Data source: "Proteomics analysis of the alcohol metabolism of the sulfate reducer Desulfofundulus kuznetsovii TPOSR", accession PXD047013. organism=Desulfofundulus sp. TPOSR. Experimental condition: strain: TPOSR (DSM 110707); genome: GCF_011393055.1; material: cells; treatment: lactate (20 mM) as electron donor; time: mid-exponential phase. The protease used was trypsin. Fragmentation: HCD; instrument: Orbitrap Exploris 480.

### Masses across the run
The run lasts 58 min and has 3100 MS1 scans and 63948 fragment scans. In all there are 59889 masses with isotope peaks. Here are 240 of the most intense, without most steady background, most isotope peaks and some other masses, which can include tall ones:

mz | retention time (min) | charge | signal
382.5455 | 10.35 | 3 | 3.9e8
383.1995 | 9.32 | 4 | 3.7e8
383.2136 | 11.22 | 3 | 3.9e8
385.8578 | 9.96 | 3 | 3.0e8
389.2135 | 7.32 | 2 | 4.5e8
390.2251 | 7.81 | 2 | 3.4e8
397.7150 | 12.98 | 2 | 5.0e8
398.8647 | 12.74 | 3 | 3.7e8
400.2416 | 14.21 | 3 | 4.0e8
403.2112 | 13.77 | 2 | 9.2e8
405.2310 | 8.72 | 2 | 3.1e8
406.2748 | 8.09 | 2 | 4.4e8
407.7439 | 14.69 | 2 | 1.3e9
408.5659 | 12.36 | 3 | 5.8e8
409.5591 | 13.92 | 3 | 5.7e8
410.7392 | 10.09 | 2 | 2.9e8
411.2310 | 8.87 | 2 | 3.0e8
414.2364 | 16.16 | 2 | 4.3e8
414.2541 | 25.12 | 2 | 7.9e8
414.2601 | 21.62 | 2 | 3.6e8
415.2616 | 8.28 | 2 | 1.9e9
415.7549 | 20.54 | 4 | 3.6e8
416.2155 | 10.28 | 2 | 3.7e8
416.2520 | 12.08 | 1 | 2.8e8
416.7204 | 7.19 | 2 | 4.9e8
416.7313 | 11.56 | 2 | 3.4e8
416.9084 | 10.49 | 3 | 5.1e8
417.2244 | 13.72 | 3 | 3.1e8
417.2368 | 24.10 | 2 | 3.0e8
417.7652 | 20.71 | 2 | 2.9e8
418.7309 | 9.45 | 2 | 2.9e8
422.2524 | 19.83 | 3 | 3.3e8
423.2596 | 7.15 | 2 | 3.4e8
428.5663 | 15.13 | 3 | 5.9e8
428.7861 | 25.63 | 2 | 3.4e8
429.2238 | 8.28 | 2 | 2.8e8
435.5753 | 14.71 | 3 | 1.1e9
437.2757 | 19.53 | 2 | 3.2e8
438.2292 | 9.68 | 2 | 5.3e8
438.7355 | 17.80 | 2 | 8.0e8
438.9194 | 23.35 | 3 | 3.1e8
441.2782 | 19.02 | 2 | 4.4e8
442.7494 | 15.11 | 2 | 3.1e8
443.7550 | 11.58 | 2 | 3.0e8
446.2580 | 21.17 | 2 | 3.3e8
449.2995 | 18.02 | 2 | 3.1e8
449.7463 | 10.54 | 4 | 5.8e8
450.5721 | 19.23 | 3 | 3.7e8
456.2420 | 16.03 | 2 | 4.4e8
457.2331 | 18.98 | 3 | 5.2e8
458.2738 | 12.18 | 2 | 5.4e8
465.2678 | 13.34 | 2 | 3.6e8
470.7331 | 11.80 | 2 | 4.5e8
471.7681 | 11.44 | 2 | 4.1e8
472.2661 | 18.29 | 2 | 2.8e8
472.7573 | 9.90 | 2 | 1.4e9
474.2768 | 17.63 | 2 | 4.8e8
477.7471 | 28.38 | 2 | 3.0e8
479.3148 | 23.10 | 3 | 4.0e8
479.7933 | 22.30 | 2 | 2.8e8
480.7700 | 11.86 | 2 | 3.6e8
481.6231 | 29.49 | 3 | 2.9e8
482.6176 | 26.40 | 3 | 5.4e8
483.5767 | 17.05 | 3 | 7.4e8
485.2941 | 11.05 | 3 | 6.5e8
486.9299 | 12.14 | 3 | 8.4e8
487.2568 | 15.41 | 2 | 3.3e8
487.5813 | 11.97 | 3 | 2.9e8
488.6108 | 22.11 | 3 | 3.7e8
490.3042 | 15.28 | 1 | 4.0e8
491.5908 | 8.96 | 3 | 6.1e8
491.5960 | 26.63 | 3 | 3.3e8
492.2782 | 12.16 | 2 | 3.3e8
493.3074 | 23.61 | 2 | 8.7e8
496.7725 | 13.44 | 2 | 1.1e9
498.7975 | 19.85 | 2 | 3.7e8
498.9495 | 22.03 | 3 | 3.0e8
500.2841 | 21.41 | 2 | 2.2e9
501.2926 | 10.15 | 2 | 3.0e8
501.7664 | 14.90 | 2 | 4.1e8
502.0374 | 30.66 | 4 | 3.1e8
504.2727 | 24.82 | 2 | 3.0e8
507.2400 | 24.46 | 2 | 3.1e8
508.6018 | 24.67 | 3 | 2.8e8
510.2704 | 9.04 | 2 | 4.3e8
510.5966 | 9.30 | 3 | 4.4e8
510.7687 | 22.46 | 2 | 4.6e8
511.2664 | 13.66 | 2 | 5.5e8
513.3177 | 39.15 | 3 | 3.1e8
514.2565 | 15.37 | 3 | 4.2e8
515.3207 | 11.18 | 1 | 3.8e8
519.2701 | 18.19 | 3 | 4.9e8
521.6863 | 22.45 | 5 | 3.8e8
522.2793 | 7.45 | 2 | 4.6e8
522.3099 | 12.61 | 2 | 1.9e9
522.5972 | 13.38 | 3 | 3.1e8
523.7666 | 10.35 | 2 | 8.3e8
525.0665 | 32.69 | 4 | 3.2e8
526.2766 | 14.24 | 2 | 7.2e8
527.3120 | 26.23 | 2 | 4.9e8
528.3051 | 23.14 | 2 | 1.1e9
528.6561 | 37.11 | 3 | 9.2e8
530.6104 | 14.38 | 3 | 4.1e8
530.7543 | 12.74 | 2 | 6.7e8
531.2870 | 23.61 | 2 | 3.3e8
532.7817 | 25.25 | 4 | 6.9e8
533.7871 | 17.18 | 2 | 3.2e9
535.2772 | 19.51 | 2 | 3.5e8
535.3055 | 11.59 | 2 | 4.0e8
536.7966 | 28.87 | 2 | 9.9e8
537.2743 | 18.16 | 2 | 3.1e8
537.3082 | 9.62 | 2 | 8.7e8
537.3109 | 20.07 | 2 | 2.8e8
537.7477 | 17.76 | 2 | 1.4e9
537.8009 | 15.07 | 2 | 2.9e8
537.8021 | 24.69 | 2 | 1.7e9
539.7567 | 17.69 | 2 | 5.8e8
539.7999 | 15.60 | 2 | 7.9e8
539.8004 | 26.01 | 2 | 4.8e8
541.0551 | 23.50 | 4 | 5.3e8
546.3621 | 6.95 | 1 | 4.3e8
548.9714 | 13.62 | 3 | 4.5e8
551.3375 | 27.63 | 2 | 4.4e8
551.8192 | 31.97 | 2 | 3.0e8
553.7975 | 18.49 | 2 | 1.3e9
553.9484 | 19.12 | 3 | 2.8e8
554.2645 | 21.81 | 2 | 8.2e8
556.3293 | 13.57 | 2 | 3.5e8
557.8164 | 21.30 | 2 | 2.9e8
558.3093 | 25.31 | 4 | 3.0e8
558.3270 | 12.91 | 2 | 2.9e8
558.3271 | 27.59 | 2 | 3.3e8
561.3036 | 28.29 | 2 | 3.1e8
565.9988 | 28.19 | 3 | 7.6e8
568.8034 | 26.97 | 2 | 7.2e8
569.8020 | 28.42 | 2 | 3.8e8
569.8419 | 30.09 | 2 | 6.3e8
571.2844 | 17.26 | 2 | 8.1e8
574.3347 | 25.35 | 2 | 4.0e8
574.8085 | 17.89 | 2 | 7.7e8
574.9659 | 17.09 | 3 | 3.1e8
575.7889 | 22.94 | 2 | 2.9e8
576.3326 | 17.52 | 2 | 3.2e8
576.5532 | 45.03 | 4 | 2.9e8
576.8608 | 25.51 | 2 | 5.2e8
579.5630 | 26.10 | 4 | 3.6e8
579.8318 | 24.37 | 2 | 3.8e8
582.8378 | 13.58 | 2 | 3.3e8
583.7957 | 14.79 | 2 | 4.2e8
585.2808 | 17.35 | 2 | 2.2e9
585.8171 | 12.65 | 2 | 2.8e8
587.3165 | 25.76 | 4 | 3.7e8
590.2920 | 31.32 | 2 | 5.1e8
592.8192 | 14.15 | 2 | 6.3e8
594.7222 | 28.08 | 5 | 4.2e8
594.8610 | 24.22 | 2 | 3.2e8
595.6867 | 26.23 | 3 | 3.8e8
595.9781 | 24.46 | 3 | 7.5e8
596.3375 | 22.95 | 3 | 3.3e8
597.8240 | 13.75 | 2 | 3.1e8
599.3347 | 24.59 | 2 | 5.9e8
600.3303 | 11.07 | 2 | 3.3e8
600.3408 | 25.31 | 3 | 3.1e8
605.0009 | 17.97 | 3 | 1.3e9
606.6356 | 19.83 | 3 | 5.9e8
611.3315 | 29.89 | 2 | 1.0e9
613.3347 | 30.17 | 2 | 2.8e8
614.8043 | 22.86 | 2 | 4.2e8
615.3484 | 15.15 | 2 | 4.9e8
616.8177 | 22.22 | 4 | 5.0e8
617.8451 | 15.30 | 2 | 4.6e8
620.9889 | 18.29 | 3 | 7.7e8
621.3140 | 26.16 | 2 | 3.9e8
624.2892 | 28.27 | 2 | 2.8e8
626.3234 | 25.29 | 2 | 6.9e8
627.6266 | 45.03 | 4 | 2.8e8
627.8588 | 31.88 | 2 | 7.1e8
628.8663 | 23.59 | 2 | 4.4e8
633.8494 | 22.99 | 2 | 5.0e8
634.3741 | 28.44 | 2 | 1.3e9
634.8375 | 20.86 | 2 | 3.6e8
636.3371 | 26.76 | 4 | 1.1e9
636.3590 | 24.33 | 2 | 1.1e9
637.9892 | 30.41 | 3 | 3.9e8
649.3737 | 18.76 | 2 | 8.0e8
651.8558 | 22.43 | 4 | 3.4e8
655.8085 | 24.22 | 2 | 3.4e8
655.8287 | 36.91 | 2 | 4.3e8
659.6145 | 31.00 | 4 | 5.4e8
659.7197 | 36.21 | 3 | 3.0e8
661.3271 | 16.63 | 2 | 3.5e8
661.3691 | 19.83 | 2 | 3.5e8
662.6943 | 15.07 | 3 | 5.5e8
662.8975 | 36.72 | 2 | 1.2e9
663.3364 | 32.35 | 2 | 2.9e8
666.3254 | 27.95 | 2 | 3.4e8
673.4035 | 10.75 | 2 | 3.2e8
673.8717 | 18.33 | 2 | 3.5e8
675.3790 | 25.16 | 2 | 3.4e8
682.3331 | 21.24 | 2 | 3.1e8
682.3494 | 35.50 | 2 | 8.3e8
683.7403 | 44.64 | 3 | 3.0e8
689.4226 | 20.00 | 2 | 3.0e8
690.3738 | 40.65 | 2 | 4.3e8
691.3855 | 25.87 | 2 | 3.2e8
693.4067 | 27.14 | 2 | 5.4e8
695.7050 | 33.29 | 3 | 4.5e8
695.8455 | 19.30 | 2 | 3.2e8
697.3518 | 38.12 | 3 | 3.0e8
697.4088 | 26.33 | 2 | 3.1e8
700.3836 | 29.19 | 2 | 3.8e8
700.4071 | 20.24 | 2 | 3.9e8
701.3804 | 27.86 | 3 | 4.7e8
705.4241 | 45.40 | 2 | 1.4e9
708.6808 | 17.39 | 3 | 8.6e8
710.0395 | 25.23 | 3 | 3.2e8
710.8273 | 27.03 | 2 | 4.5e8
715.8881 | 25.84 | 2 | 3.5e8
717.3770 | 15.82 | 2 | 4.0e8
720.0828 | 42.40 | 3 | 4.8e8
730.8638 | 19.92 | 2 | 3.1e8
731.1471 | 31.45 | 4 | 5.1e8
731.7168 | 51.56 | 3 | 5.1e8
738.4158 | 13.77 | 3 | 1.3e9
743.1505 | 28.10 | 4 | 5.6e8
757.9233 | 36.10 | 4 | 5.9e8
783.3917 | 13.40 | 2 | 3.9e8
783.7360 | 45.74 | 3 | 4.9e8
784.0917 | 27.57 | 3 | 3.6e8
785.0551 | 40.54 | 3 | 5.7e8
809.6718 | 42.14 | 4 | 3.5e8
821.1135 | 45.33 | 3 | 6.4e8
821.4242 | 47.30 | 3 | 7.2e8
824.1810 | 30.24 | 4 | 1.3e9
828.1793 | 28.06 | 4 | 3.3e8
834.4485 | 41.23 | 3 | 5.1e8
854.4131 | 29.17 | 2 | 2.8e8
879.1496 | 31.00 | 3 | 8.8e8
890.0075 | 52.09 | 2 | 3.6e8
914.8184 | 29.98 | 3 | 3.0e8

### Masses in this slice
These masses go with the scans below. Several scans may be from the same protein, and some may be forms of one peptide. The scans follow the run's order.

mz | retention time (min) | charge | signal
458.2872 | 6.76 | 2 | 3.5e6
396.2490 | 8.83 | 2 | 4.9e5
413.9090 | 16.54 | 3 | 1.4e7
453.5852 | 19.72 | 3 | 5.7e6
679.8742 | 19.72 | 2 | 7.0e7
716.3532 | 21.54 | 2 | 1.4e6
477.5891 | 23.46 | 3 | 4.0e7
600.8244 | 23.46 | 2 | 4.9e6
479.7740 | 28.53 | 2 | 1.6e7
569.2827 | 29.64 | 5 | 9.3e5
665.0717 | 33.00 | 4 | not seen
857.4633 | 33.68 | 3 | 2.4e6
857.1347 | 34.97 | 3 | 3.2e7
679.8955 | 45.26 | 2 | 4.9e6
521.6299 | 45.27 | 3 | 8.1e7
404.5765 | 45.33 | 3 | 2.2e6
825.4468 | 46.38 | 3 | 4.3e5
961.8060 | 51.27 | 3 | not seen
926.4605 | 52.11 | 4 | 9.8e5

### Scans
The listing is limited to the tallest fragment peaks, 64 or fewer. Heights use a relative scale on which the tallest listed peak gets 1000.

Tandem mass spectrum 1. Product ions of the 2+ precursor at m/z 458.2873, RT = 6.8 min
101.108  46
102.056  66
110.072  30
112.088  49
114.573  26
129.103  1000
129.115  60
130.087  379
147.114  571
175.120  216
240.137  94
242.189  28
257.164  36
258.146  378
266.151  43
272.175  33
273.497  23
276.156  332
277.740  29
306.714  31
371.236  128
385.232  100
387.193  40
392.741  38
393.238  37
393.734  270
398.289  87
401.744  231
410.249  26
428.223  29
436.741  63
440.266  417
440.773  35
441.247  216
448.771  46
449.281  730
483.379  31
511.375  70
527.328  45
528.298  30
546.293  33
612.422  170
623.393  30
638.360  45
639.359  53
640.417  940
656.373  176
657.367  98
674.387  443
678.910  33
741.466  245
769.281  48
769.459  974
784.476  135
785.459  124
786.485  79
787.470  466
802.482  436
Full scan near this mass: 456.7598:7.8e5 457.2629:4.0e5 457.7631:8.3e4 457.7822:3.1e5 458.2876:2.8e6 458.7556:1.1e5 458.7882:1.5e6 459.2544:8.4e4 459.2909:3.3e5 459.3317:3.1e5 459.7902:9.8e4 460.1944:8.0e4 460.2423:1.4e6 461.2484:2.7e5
Annotation: 147.11: y1, 276.16: y2, 674.39: y5, 802.48: y6, 401.74: y6++, 242.19: b2, 398.29: b3, 511.38: b4, 640.42: b5, 769.46: b6, 385.23: b6++, 129.10: y1-H2O, 130.09: y1-NH3, 258.15: y2-H2O, 387.19: y3-H2O, 656.37: y5-H2O, 784.48: y6-H2O, 785.46: y6-NH3, 392.74: y6-H2O++, 623.39: b5-NH3, 483.38: a4, 612.42: a5, 741.47: a6, 449.28: parent-H2O++, 101.11: Imm-K, 102.06: Imm-E, 112.09: Imm-R-NH3, 129.12: Imm-R
Leading candidate: IKRLEEK
Estimated probability: 95%
Source protein: Transketolase (SAMN02745219_00565, A0A1M6C1U9, Desulfofundulus thermosubterraneus)

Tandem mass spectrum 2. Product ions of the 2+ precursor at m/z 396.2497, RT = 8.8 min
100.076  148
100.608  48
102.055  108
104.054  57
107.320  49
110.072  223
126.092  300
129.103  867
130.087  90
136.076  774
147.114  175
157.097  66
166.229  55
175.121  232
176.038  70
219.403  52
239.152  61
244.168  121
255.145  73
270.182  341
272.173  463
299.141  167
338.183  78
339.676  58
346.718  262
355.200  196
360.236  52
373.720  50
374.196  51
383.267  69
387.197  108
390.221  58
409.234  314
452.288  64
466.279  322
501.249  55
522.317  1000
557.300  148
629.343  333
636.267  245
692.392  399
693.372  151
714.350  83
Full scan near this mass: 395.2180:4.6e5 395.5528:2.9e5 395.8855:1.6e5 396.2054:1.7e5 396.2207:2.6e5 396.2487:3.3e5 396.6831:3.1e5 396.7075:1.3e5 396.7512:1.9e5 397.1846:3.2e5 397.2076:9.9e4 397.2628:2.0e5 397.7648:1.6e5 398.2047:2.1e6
Annotation: -
Leading candidate: unknown

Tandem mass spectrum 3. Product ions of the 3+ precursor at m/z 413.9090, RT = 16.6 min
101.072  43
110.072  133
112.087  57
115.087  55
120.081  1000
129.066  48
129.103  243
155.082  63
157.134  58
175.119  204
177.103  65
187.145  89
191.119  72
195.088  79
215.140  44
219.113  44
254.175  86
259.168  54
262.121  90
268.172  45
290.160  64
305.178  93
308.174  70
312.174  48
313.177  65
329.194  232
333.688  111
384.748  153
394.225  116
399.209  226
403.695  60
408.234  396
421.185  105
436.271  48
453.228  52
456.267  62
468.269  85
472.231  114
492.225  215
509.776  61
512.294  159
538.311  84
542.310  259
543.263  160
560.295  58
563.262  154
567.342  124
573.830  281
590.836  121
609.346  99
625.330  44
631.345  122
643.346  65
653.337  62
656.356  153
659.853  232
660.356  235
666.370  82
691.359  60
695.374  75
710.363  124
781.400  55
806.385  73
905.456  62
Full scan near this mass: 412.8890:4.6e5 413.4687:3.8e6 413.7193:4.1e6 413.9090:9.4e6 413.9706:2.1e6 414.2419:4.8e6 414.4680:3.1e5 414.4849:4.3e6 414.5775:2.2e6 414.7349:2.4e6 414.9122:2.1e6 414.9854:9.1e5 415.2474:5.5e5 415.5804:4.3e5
Annotation: 175.12: y1, 329.19: y3, 384.75: y7++, 542.31: y9++, 472.23: b3, 543.26: b4, 656.36: b5, 456.27: b7++, 468.27: y4-NH3, 567.34: y5-NH3, 408.23: parent-NH3+++, 112.09: Imm-R-NH3
Leading candidate: RWEALVRPGR
Estimated probability: 99%
Source protein: S-adenosylmethionine:tRNA ribosyltransferase-isomerase (queA, A0A1M6H7H7, Desulfofundulus thermosubterraneus)
Looks chimeric with: HGLKVTLVDKAAMDR, charge 4, m/z 414.23; its peaks: 195.09: b2, 308.17: b3, 421.19: y3, 436.27: b4, 492.23: y4, 563.26: y5, 691.36: y6, 806.39: y7, 905.46: y8

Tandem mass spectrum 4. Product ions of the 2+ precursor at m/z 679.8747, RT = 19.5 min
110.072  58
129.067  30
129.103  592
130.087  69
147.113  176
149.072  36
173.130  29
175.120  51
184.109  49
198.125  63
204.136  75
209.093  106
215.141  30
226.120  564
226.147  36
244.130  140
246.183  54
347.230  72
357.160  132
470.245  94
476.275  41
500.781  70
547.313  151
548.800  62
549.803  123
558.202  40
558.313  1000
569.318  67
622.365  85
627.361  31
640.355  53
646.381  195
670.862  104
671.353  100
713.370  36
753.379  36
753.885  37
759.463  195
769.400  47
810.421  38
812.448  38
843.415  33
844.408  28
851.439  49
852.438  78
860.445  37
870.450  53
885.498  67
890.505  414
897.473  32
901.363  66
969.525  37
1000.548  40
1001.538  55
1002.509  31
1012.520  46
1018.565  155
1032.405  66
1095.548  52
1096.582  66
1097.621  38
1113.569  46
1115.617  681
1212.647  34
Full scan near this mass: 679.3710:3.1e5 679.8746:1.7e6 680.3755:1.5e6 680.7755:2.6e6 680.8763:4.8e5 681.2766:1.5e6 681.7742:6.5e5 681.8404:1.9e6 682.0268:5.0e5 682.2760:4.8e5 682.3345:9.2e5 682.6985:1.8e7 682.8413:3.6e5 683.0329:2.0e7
Annotation: 147.11: y1, 246.18: y2, 347.23: y3, 476.28: y4, 547.31: y5, 646.38: y6, 759.46: y7, 890.51: y8, 1018.57: y9, 713.37: b6, 812.45: b7, 1012.52: b9, 1113.57: b10, 1212.65: b11, 129.10: y1-H2O, 130.09: y1-NH3, 1000.55: y9-H2O, 1001.54: y9-NH3, 500.78: y9-H2O++, 1095.55: b10-H2O
Leading candidate: GK[+42.0106]P[+15.9949]QMIVAETVK
Estimated probability: 70%
Also possible: [+42.0106]-GKPQM[+15.9949]IVAETVK (prob. 30%)
The site of the modification is ambiguous.
Source protein: a variant or close relative of Transketolase (SAMN02745219_00565, A0A1M6C1U9, Desulfofundulus thermosubterraneus)

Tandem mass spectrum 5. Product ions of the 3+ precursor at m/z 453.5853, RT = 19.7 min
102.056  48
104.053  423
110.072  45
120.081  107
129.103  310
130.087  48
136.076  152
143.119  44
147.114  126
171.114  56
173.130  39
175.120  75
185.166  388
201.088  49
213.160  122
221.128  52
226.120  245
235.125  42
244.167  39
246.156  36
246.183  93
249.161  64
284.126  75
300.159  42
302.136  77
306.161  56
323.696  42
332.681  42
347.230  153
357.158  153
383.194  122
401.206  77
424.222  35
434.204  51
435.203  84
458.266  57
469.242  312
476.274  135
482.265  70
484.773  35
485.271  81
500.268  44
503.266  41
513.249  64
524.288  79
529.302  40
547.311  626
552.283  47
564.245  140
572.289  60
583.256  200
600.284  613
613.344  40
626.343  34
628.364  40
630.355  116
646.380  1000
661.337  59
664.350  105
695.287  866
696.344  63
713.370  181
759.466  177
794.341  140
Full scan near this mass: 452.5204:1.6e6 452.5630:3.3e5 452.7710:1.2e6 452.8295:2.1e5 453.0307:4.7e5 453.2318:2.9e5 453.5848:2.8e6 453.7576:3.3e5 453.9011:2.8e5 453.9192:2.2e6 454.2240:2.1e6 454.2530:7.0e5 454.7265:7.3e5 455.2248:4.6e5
Annotation: 147.11: y1, 246.18: y2, 347.23: y3, 476.27: y4, 547.31: y5, 646.38: y6, 323.70: y6++, 759.47: y7, 600.28: b5, 713.37: b6, 129.10: y1-H2O, 130.09: y1-NH3, 458.27: y4-H2O, 529.30: y5-H2O, 628.36: y6-H2O, 583.26: b5-NH3, 696.34: b6-NH3, 572.29: a5, 171.11: int. VA, 185.17: int. IV-CO, 201.09: int. AE, 213.16: int. IV, 226.12: int. PQ, 284.13: int. AET-H2O, 300.16: int. VAE, 302.14: int. AET, 401.21: int. VAET, 102.06: Imm-E, 104.05: Imm-M, 143.12: Imm-K(ac)
Leading candidate: GK[+42.0106]PQM[+15.9949]IVAETVK
Estimated probability: 95%
Source protein: a variant or close relative of Transketolase (SAMN02745219_00565, A0A1M6C1U9, Desulfofundulus thermosubterraneus)

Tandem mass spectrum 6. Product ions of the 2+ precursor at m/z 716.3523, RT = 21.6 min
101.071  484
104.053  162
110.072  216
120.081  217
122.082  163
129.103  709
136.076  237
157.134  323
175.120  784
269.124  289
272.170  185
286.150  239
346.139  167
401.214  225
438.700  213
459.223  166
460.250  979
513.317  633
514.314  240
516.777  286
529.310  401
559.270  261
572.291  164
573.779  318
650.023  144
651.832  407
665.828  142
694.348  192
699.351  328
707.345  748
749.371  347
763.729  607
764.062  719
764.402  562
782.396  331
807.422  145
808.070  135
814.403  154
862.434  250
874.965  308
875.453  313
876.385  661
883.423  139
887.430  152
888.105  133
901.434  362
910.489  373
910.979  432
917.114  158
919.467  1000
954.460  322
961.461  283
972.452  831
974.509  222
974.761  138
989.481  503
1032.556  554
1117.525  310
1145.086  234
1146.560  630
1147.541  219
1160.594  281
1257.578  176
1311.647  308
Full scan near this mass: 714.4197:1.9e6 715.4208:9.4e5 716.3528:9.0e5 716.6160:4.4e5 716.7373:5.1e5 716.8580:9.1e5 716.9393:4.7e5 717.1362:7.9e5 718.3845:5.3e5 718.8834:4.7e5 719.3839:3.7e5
Annotation: 175.12: y1, 460.25: y4, 1146.56: y10, 573.78: y10++, 651.83: y11++, 286.15: b2, 972.45: b8, 1257.58: b11, 901.43: y8-NH3, 269.12: b2-NH3, 707.35: parent-H2O++, 104.05: Imm-M
Leading candidate: ERPMETLDLGDR
Estimated probability: 55%
Source protein: Flagellar protein FliL (SAMN02745219_01576, A0A1M6FWJ1, Desulfofundulus thermosubterraneus), if the peptide is right

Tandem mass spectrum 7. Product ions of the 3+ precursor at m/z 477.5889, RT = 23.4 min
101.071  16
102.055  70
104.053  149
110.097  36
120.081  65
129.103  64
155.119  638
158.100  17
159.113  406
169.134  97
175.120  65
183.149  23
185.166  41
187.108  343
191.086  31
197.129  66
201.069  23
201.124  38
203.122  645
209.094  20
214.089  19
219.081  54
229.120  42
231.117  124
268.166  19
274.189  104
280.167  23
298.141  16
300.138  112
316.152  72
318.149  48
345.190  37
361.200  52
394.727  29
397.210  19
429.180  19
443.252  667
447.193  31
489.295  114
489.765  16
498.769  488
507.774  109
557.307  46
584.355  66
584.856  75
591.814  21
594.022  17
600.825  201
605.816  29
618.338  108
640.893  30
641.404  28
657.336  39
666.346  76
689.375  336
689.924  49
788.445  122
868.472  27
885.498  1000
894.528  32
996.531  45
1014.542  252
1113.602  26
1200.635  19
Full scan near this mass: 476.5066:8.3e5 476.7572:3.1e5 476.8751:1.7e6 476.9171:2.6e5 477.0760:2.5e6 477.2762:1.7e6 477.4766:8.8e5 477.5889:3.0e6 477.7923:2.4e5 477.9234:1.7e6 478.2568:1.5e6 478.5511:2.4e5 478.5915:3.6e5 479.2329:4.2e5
Annotation: 175.12: y1, 361.20: y2, 489.30: y3, 618.34: y4, 689.38: y5, 345.19: y5++, 788.45: y6, 394.73: y6++, 885.50: y7, 443.25: y7++, 1014.54: y8, 507.77: y8++, 1113.60: y9, 557.31: y9++, 1200.64: y10, 600.83: y10++, 666.35: y11++, 231.12: b2, 318.15: b3, 868.47: y7-NH3, 996.53: y8-H2O, 498.77: y8-H2O++, 591.81: y10-H2O++, 657.34: y11-H2O++, 300.14: b3-H2O, 203.12: a2, 159.11: int. SV-CO, 169.13: int. PV-CO, 187.11: int. SV, 191.09: int. MS-CO, 197.13: int. PV, 201.07: int. MS-H2O, 201.12: int. VE-CO, 219.08: int. MS, 229.12: int. VE, 268.17: int. PVA, 298.14: int. SVE-H2O, 316.15: int. SVE, 397.21: int. EPVA, 447.19: int. MSVE, 102.06: Imm-E, 104.05: Imm-M
Leading candidate: VMSVEPVAEKWR
Estimated probability: 99%
Source protein: Transketolase (SAMN02745219_00565, A0A1M6C1U9, Desulfofundulus thermosubterraneus)

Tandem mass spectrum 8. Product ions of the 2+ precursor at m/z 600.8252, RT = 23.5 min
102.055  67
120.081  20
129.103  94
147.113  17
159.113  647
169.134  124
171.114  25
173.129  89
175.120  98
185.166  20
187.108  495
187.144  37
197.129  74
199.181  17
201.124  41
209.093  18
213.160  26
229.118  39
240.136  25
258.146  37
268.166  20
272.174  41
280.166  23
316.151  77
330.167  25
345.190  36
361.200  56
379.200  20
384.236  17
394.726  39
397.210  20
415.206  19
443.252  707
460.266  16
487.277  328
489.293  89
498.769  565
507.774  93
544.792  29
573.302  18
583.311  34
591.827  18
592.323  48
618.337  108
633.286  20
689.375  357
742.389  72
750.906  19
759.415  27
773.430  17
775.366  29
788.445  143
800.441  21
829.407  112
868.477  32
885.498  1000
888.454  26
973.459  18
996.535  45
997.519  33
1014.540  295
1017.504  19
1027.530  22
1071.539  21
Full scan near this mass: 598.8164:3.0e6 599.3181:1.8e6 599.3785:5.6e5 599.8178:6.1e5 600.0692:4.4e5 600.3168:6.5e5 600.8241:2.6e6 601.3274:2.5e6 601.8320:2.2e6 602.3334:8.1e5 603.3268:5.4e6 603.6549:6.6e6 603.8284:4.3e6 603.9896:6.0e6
Compared with scan 7, this peptide measures about 230.11 Da lighter. The two peak together, so the shorter may have broken off the longer in the ion source. The peaks in common include that scan's y5, y5++, y6, y6++, y7, y7++, y8 and y8++.
Annotation: 175.12: y1, 361.20: y2, 489.29: y3, 618.34: y4, 689.38: y5, 345.19: y5++, 788.45: y6, 394.73: y6++, 885.50: y7, 443.25: y7++, 1014.54: y8, 507.77: y8++, 187.11: b2, 316.15: b3, 583.31: b6, 868.48: y7-NH3, 996.54: y8-H2O, 997.52: y8-NH3, 498.77: y8-H2O++, 159.11: a2, 169.13: int. PV-CO, 171.11: int. VA, 197.13: int. PV, 201.12: int. VE-CO, 229.12: int. VE, 240.14: int. EK-H2O, 258.15: int. EK, 268.17: int. PVA, 397.21: int. EPVA, 102.06: Imm-E
Leading candidate: SVEPVAEKWR
Estimated probability: 99%
Source protein: Transketolase (SAMN02745219_00565, A0A1M6C1U9, Desulfofundulus thermosubterraneus)

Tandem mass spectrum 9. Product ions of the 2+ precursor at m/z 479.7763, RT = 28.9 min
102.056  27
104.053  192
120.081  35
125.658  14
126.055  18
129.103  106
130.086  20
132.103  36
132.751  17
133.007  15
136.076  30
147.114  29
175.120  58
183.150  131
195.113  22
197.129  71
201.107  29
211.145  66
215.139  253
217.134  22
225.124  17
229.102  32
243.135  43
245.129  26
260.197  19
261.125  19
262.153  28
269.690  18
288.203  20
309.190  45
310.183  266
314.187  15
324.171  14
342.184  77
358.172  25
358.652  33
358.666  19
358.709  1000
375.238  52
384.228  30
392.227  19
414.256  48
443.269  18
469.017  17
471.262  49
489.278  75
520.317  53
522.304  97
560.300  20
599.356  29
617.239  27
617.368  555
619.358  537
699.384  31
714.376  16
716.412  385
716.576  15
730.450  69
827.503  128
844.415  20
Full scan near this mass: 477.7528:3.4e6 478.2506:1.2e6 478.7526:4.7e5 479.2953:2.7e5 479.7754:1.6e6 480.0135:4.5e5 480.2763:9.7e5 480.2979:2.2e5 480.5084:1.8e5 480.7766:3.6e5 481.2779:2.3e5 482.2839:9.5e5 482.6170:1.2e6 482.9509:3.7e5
Annotation: 147.11: y1, 260.20: y2, 520.32: y4, 617.37: y5, 309.19: y5++, 730.45: y6, 827.50: y7, 414.26: y7++, 229.10: b2, 342.18: b3, 129.10: y1-H2O, 130.09: y1-NH3, 324.17: b3-H2O, 201.11: a2, 314.19: a3, 471.26: parent-NH3++, 104.05: Imm-M, 136.08: Imm-Y
Leading candidate: MPLPPYIK
Estimated probability: 99%
Source protein: S-adenosylmethionine:tRNA ribosyltransferase-isomerase (queA, A0A1M6H7H7, Desulfofundulus thermosubterraneus)

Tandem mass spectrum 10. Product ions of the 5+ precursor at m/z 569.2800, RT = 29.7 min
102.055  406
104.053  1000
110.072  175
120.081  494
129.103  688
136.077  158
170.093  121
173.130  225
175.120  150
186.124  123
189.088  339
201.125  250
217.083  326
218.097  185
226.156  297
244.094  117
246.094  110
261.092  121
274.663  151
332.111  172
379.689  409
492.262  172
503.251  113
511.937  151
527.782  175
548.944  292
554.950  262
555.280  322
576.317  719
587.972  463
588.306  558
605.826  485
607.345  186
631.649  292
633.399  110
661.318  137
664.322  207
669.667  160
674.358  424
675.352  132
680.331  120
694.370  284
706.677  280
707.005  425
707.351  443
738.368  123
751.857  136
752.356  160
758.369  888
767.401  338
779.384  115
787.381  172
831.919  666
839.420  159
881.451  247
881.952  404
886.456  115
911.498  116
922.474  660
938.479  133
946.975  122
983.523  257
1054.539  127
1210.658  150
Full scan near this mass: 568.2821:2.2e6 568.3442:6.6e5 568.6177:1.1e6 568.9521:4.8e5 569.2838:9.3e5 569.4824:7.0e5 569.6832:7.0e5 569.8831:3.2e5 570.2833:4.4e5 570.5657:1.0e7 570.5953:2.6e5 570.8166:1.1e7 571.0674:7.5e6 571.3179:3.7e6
Annotation: -
Leading candidate: unassigned

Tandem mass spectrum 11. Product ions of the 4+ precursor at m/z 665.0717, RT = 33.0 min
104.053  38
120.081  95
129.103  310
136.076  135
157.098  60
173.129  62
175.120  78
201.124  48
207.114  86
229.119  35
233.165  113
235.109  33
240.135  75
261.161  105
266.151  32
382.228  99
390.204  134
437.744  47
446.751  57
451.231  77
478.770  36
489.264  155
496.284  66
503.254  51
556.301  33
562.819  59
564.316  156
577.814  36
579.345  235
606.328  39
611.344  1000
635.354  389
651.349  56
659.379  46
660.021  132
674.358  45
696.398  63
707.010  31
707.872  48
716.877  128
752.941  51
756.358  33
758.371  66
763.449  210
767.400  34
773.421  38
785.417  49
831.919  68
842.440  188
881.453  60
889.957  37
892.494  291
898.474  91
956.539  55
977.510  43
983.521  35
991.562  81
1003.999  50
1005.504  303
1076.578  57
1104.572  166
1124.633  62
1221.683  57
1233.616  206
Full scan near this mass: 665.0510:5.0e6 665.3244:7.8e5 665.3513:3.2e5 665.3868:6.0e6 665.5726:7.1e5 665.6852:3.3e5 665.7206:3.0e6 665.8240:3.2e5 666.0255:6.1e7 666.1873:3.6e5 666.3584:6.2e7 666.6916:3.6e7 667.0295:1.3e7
Annotation: 175.12: y1, 758.37: y6, 983.52: y8, 674.36: y12++, 767.40: y13++, 831.92: y14++, 881.45: y15++, 1004.00: y17++, 756.36: y19+++, 157.10: b2, 129.10: a2, 104.05: Imm-M, 120.08: Imm-F
Leading candidate: GVSFMENMVEWHGVAPKPD[+14.0157]EVER
Estimated probability: 20%
Also possible: GVSFMENMVEWHGVAPKPDE[+14.0157]VER (prob. 10%); GVSFMENMVEWHGVAPKPDEVE[+14.0157]R (prob. 10%)
The site of the modification is ambiguous.
Source protein: Transketolase (SAMN02745219_00565, A0A1M6C1U9, Desulfofundulus thermosubterraneus), if the peptide is right

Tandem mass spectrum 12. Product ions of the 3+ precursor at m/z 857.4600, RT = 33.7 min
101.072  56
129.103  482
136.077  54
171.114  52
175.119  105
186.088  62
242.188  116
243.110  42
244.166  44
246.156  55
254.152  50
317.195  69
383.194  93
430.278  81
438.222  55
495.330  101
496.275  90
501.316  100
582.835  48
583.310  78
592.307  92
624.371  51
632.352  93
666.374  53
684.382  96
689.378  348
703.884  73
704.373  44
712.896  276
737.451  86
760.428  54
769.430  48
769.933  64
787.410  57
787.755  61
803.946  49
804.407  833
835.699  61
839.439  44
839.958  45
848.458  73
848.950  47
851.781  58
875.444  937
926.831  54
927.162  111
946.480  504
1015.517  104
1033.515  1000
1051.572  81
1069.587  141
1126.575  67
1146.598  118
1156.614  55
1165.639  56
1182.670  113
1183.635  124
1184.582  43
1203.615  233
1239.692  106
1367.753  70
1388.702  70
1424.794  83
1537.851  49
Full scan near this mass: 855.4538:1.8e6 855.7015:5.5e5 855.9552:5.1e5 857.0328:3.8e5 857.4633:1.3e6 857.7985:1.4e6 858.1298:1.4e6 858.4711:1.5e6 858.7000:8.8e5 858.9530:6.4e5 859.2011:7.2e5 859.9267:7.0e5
Annotation: 175.12: y1, 246.16: y2, 317.20: y3, 430.28: y4, 501.32: y5, 632.35: y6, 689.38: y7, 804.41: y8, 875.44: y9, 438.22: y9++, 946.48: y10, 1033.52: y11, 1146.60: y12, 1203.62: y13, 1388.70: y15, 242.19: b2, 495.33: b5, 624.37: b6, 737.45: b7, 1069.59: b11, 1182.67: b12, 1239.69: b13, 1367.75: b14, 684.38: b14++, 1424.79: b15, 712.90: b15++, 1537.85: b16, 769.43: b16++, 848.46: b18++, 1015.52: y11-H2O, 1051.57: b11-H2O, 1165.64: b12-NH3, 582.84: b12-H2O++, 703.88: b15-H2O++, 704.37: b15-NH3++, 760.43: b16-H2O++, 803.95: b17-H2O++, 839.96: b18-NH3++, 851.78: parent-NH3+++, 171.11: int. LG, 186.09: int. GQ, 243.11: int. GQG, 254.15: int. PGV, 383.19: int. PGVE, 496.28: int. PGVEL, 583.31: int. PGVELS, 101.07: Imm-Q, 769.93: b16++ isotope
Leading candidate: KLPGVELSTGSLGQGLSAAN[+0.9840]GMALAAR
Estimated probability: 99%
Source protein: Transketolase (SAMN02745219_00565, A0A1M6C1U9, Desulfofundulus thermosubterraneus)

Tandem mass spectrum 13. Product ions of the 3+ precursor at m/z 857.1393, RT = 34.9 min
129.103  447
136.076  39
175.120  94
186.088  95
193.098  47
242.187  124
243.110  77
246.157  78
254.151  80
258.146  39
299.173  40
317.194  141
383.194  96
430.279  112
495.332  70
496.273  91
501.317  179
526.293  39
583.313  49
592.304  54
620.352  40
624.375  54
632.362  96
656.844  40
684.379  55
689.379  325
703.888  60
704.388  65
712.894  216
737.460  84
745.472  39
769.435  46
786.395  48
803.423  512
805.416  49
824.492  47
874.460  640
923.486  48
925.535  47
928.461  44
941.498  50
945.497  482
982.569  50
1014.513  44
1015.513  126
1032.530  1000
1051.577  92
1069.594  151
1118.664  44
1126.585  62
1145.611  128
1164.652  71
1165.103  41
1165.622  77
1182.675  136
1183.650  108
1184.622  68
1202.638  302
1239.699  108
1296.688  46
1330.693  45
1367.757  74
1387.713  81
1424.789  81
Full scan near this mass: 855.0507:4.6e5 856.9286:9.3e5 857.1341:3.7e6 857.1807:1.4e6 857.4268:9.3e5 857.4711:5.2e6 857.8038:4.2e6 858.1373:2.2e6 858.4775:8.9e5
Relative to scan 12, the neutral mass is about 0.96 Da lighter. Recurring here: scan 12's b16++, y1, y2, y3, y4, y5, y6 and y7. Moved by the same mass: that scan's y10 to 945.50, y11 to 1032.53, y12 to 1145.61, y13 to 1202.64, y15 to 1387.71.
Annotation: 175.12: y1, 246.16: y2, 317.19: y3, 430.28: y4, 501.32: y5, 632.36: y6, 689.38: y7, 803.42: y8, 874.46: y9, 945.50: y10, 1032.53: y11, 1145.61: y12, 1202.64: y13, 1330.69: y14, 1387.71: y15, 242.19: b2, 495.33: b5, 624.38: b6, 737.46: b7, 824.49: b8, 925.54: b9, 982.57: b10, 1069.59: b11, 1182.68: b12, 1239.70: b13, 620.35: b13++, 1367.76: b14, 684.38: b14++, 1424.79: b15, 712.89: b15++, 769.44: b16++, 786.40: y8-NH3, 1014.51: y11-H2O, 1015.51: y11-NH3, 1184.62: y13-H2O, 656.84: y14-H2O++, 1051.58: b11-H2O, 526.29: b11-H2O++, 703.89: b15-H2O++, 704.39: b15-NH3++, 186.09: int. GQ, 243.11: int. GQG, 254.15: int. PGV, 258.15: int. GSL, 299.17: int. LGQ, 383.19: int. PGVE, 583.31: int. PGVELS
Leading candidate: KLPGVELSTGSLGQGLSAANGMALAAR
Estimated probability: 90%
Source protein: Transketolase (SAMN02745219_00565, A0A1M6C1U9, Desulfofundulus thermosubterraneus)

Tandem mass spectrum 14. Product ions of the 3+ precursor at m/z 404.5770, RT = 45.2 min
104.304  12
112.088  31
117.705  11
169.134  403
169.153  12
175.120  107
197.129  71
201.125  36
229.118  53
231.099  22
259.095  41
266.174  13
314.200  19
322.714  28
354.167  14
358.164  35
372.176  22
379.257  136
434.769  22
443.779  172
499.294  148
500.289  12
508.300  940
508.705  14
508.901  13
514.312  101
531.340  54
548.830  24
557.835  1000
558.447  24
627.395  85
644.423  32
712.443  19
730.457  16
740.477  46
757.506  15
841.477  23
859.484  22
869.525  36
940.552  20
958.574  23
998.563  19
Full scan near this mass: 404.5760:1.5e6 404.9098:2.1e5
Annotation: 175.12: y1, 531.34: y4, 266.17: y4++, 644.42: y5, 322.71: y5++, 757.51: y6, 379.26: y6++, 443.78: y7++, 508.30: y8++, 557.84: y9++, 197.13: b2, 514.31: y4-NH3, 627.40: y5-NH3, 314.20: y5-NH3++, 740.48: y6-NH3, 869.53: y7-NH3, 434.77: y7-H2O++, 998.56: y8-NH3, 499.29: y8-H2O++, 548.83: y9-H2O++, 169.13: a2, 201.13: int. LS, 229.12: int. VE, 231.10: int. EE-CO, 259.10: int. EE, 354.17: int. EEL-H2O, 358.16: int. VEE, 372.18: int. EEL, 112.09: Imm-R-NH3
Leading candidate: PVEELLSLRR
Estimated probability: 99%
Source protein: Transketolase (SAMN02745219_00565, A0A1M6C1U9, Desulfofundulus thermosubterraneus)

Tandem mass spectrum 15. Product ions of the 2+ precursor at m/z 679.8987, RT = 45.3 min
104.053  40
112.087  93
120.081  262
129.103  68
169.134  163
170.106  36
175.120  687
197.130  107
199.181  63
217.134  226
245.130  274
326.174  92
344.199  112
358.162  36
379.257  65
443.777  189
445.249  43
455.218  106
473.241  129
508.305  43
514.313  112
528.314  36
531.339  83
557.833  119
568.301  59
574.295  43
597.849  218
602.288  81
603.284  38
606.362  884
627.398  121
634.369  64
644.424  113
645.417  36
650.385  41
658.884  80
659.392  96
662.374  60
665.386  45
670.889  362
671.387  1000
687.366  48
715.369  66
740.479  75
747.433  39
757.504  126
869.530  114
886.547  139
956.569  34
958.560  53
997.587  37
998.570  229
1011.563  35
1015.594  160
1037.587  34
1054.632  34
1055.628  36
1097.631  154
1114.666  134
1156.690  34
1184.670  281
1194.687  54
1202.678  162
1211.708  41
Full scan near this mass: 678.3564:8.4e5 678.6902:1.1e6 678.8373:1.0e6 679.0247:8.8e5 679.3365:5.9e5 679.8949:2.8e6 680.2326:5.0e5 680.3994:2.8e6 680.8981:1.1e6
Relative to scan 14, the neutral mass is about 147.07 Da heavier. Recurring here: that scan's y1, y4, y5, y6, y6++, y7++, y8++ and y9++. Moved by the same mass: that scan's b2 to 344.20 (b3 here).
Annotation: 175.12: y1, 531.34: y4, 644.42: y5, 757.50: y6, 379.26: y6++, 886.55: y7, 443.78: y7++, 1015.59: y8, 508.31: y8++, 1114.67: y9, 557.83: y9++, 1211.71: y10, 606.36: y10++, 245.13: b2, 344.20: b3, 473.24: b4, 602.29: b5, 715.37: b6, 1184.67: b10, 514.31: y4-NH3, 627.40: y5-NH3, 740.48: y6-NH3, 869.53: y7-NH3, 997.59: y8-H2O, 998.57: y8-NH3, 1097.63: y9-NH3, 1194.69: y10-NH3, 597.85: y10-NH3++, 217.13: a2, 445.25: a4, 670.89: parent-H2O++, 671.39: parent-NH3++, 169.13: int. PV-CO, 197.13: int. PV, 326.17: int. PVE, 358.16: int. VEE, 455.22: int. PVEE, 568.30: int. PVEEL, 112.09: Imm-R-NH3, 120.08: Imm-F
Leading candidate: FPVEELLSLRR
Estimated probability: 99%
Source protein: Transketolase (SAMN02745219_00565, A0A1M6C1U9, Desulfofundulus thermosubterraneus)

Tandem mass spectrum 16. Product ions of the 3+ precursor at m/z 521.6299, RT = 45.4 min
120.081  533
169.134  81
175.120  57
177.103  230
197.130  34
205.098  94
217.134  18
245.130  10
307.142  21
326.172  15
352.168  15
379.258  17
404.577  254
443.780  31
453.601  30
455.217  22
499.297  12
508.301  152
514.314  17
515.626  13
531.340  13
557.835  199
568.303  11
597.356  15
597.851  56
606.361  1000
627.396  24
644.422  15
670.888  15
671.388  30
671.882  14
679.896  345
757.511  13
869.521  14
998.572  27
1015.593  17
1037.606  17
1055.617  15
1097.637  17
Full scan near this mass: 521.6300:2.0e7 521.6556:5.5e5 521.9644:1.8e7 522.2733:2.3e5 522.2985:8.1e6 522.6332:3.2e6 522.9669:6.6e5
Relative to scan 15, the neutral mass is about 204.09 Da heavier. The two peak together, so the shorter may have broken off the longer in the ion source. The peaks in common include that scan's y5, y6, y6++, y7++, y8, y8++, y9++ and y10++.
Annotation: 175.12: y1, 531.34: y4, 644.42: y5, 757.51: y6, 379.26: y6++, 443.78: y7++, 1015.59: y8, 508.30: y8++, 557.84: y9++, 606.36: y10++, 404.58: y10+++, 679.90: y11++, 453.60: y11+++, 205.10: b2, 352.17: b3, 514.31: y4-NH3, 627.40: y5-NH3, 869.52: y7-NH3, 998.57: y8-NH3, 499.30: y8-H2O++, 1097.64: y9-NH3, 597.36: y10-H2O++, 597.85: y10-NH3++, 670.89: y11-H2O++, 671.39: y11-NH3++, 177.10: a2, 515.63: parent-H2O+++, 169.13: int. PV-CO, 197.13: int. PV, 217.13: int. FP-CO, 245.13: int. FP, 326.17: int. PVE, 455.22: int. PVEE, 568.30: int. PVEEL, 120.08: Imm-F
Leading candidate: GFFPVEELLSLRR
Estimated probability: 99%
Source protein: Transketolase (SAMN02745219_00565, A0A1M6C1U9, Desulfofundulus thermosubterraneus)

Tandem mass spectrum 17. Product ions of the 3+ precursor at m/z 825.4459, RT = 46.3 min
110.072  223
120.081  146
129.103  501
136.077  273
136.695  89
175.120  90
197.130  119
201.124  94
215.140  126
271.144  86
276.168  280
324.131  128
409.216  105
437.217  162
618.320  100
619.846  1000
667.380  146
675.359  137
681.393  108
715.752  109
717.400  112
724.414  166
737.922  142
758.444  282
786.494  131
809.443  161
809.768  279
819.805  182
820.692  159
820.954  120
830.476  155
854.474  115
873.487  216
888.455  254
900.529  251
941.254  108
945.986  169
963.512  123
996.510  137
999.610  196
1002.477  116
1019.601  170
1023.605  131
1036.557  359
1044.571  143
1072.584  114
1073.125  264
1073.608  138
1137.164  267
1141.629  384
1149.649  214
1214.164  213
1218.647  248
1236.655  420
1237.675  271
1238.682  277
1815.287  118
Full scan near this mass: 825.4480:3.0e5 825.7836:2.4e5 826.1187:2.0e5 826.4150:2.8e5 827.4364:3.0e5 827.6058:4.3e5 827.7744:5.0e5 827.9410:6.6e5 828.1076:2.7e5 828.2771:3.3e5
Annotation: 175.12: y1, 276.17: y2, 618.32: y5, 717.40: y6, 830.48: y7, 1044.57: y9, 1141.63: y10, 1238.68: y11, 619.85: y11++, 873.49: b7, 1036.56: b8, 1149.65: b9, 1236.66: b10, 963.51: y17-NH3++, 1218.65: b10-H2O, 1237.68: parent++, 201.12: int. LS, 120.08: Imm-F, 136.08: Imm-Y
Leading candidate: LFRDIVEYLSPPDVLVINDTR
Estimated probability: 90%
Source protein: S-adenosylmethionine:tRNA ribosyltransferase-isomerase (queA, A0A1M6H7H7, Desulfofundulus thermosubterraneus)

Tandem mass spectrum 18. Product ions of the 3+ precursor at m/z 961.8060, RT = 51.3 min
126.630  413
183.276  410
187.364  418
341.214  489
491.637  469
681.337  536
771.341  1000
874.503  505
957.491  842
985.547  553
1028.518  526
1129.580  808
Annotation: 681.34: y5, 957.49: y7, 1028.52: y8, 1129.58: y9, 771.34: b18++
Leading candidate: MTGAAGSGHPGGSLSSADIVTALYFEVMR isolated at M+1
Estimated probability: 60%
Source protein: Transketolase (SAMN02745219_00565, A0A1M6C1U9, Desulfofundulus thermosubterraneus), if the peptide is right

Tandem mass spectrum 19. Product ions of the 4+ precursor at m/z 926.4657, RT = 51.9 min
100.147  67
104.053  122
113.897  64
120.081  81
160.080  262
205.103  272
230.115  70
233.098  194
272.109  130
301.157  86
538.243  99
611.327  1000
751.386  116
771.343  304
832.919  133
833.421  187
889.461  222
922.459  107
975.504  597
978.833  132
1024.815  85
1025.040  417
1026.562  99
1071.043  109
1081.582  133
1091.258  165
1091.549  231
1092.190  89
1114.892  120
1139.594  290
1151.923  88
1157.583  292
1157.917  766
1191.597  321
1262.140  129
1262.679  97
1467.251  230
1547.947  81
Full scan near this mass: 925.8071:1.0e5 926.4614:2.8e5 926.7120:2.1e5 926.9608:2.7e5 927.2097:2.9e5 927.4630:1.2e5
Annotation: 611.33: y5, 751.39: y12++, 832.92: y13++, 889.46: y14++, 975.50: y16++, 1025.04: y17++, 1081.58: y18++, 1467.25: y27++, 1114.89: y32+++, 1157.58: y34+++, 233.10: b2, 771.34: b18++, 272.11: b3-H2O, 205.10: a2, 230.12: int. TGA, 104.05: Imm-M, 120.08: Imm-F, 833.42: y13++ isotope, 1157.92: y34+++ isotope
Leading candidate: MTGAAGSGHPGGSLSSADIVTALYFEVMRIDPQNPR
Estimated probability: 90%
Source protein: Transketolase (SAMN02745219_00565, A0A1M6C1U9, Desulfofundulus thermosubterraneus)

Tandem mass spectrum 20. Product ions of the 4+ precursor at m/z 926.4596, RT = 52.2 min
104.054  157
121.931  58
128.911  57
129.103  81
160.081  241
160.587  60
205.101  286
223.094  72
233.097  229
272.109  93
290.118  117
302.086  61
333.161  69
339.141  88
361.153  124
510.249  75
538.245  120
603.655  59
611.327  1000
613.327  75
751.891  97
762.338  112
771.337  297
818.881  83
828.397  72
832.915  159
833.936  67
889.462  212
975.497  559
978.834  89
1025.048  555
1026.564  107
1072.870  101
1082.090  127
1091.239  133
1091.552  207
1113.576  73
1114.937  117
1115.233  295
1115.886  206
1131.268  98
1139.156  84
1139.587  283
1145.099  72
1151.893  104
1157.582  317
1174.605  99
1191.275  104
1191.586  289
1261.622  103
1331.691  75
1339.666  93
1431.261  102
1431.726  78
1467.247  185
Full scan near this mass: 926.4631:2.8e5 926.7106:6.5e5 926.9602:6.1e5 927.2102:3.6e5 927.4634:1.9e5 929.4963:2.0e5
Same precursor as scan 19 and at about the same time. Recurring here: scan 19's b18++, y5, y13++, y14++, y16++, y17++, y27++ and y34+++.
Annotation: 611.33: y5, 613.33: y10++, 832.92: y13++, 889.46: y14++, 975.50: y16++, 1025.05: y17++, 1174.61: y20++, 1261.62: y22++, 1467.25: y27++, 1157.58: y34+++, 1191.28: y35+++, 233.10: b2, 290.12: b3, 361.15: b4, 771.34: b18++, 272.11: b3-H2O, 762.34: b18-H2O++, 818.88: b19-H2O++, 205.10: a2, 333.16: a4, 339.14: int. GSGH, 104.05: Imm-M
Leading candidate: MTGAAGSGHPGGSLSSADIVTALYFEVMRIDPQNPR
Estimated probability: 90%
Source protein: Transketolase (SAMN02745219_00565, A0A1M6C1U9, Desulfofundulus thermosubterraneus)

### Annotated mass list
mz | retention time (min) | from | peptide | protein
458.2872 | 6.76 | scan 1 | IKRLEEK | Transketolase (A0A1M6C1U9)
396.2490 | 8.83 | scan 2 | no label | -
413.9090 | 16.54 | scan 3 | RWEALVRPGR | queA
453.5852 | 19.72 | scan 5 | GK[+42.0106]PQM[+15.9949]IVAETVK | a variant or close relative of Transketolase (A0A1M6C1U9)
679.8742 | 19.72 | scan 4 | GK[+42.0106]P[+15.9949]QMIVAETVK (site uncertain) | a variant or close relative of Transketolase (A0A1M6C1U9)
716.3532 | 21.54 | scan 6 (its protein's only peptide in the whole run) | ERPMETLDLGDR (uncertain) | Flagellar protein FliL (A0A1M6FWJ1), if the peptide is right (rests on one peptide)
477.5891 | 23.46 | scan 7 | VMSVEPVAEKWR | Transketolase (A0A1M6C1U9)
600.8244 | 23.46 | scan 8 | SVEPVAEKWR | Transketolase (A0A1M6C1U9)
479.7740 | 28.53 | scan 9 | MPLPPYIK | queA
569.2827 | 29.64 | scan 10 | no label | -
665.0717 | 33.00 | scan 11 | GVSFMENMVEWHGVAPKPD[+14.0157]EVER (only a guess) | Transketolase (A0A1M6C1U9), if the peptide is right
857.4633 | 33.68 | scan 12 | KLPGVELSTGSLGQGLSAAN[+0.9840]GMALAAR | Transketolase (A0A1M6C1U9)
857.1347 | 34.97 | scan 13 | KLPGVELSTGSLGQGLSAANGMALAAR | Transketolase (A0A1M6C1U9)
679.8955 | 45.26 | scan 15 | FPVEELLSLRR | Transketolase (A0A1M6C1U9)
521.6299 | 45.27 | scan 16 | GFFPVEELLSLRR | Transketolase (A0A1M6C1U9)
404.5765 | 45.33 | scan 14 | PVEELLSLRR | Transketolase (A0A1M6C1U9)
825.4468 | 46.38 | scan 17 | LFRDIVEYLSPPDVLVINDTR | queA
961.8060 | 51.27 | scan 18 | MTGAAGSGHPGGSLSSADIVTALYFEVMR isolated at M+1 (uncertain) | Transketolase (A0A1M6C1U9), if the peptide is right
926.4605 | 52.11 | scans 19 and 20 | MTGAAGSGHPGGSLSSADIVTALYFEVMRIDPQNPR | Transketolase (A0A1M6C1U9)

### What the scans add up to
- Scans 1, 4, 5, 7, 8, 12, 13, 14, 15, 16, 19 and 20: 9 peptides of Transketolase (SAMN02745219_00565, A0A1M6C1U9, Desulfofundulus thermosubterraneus) or of its close relatives. Scans 11 and 18 may belong here too.
- Scans 3, 9 and 17: 3 peptides of S-adenosylmethionine:tRNA ribosyltransferase-isomerase (queA, A0A1M6H7H7, Desulfofundulus thermosubterraneus). These scans cover residues 49-69, 98-107 and 155-162 of its 348 residues.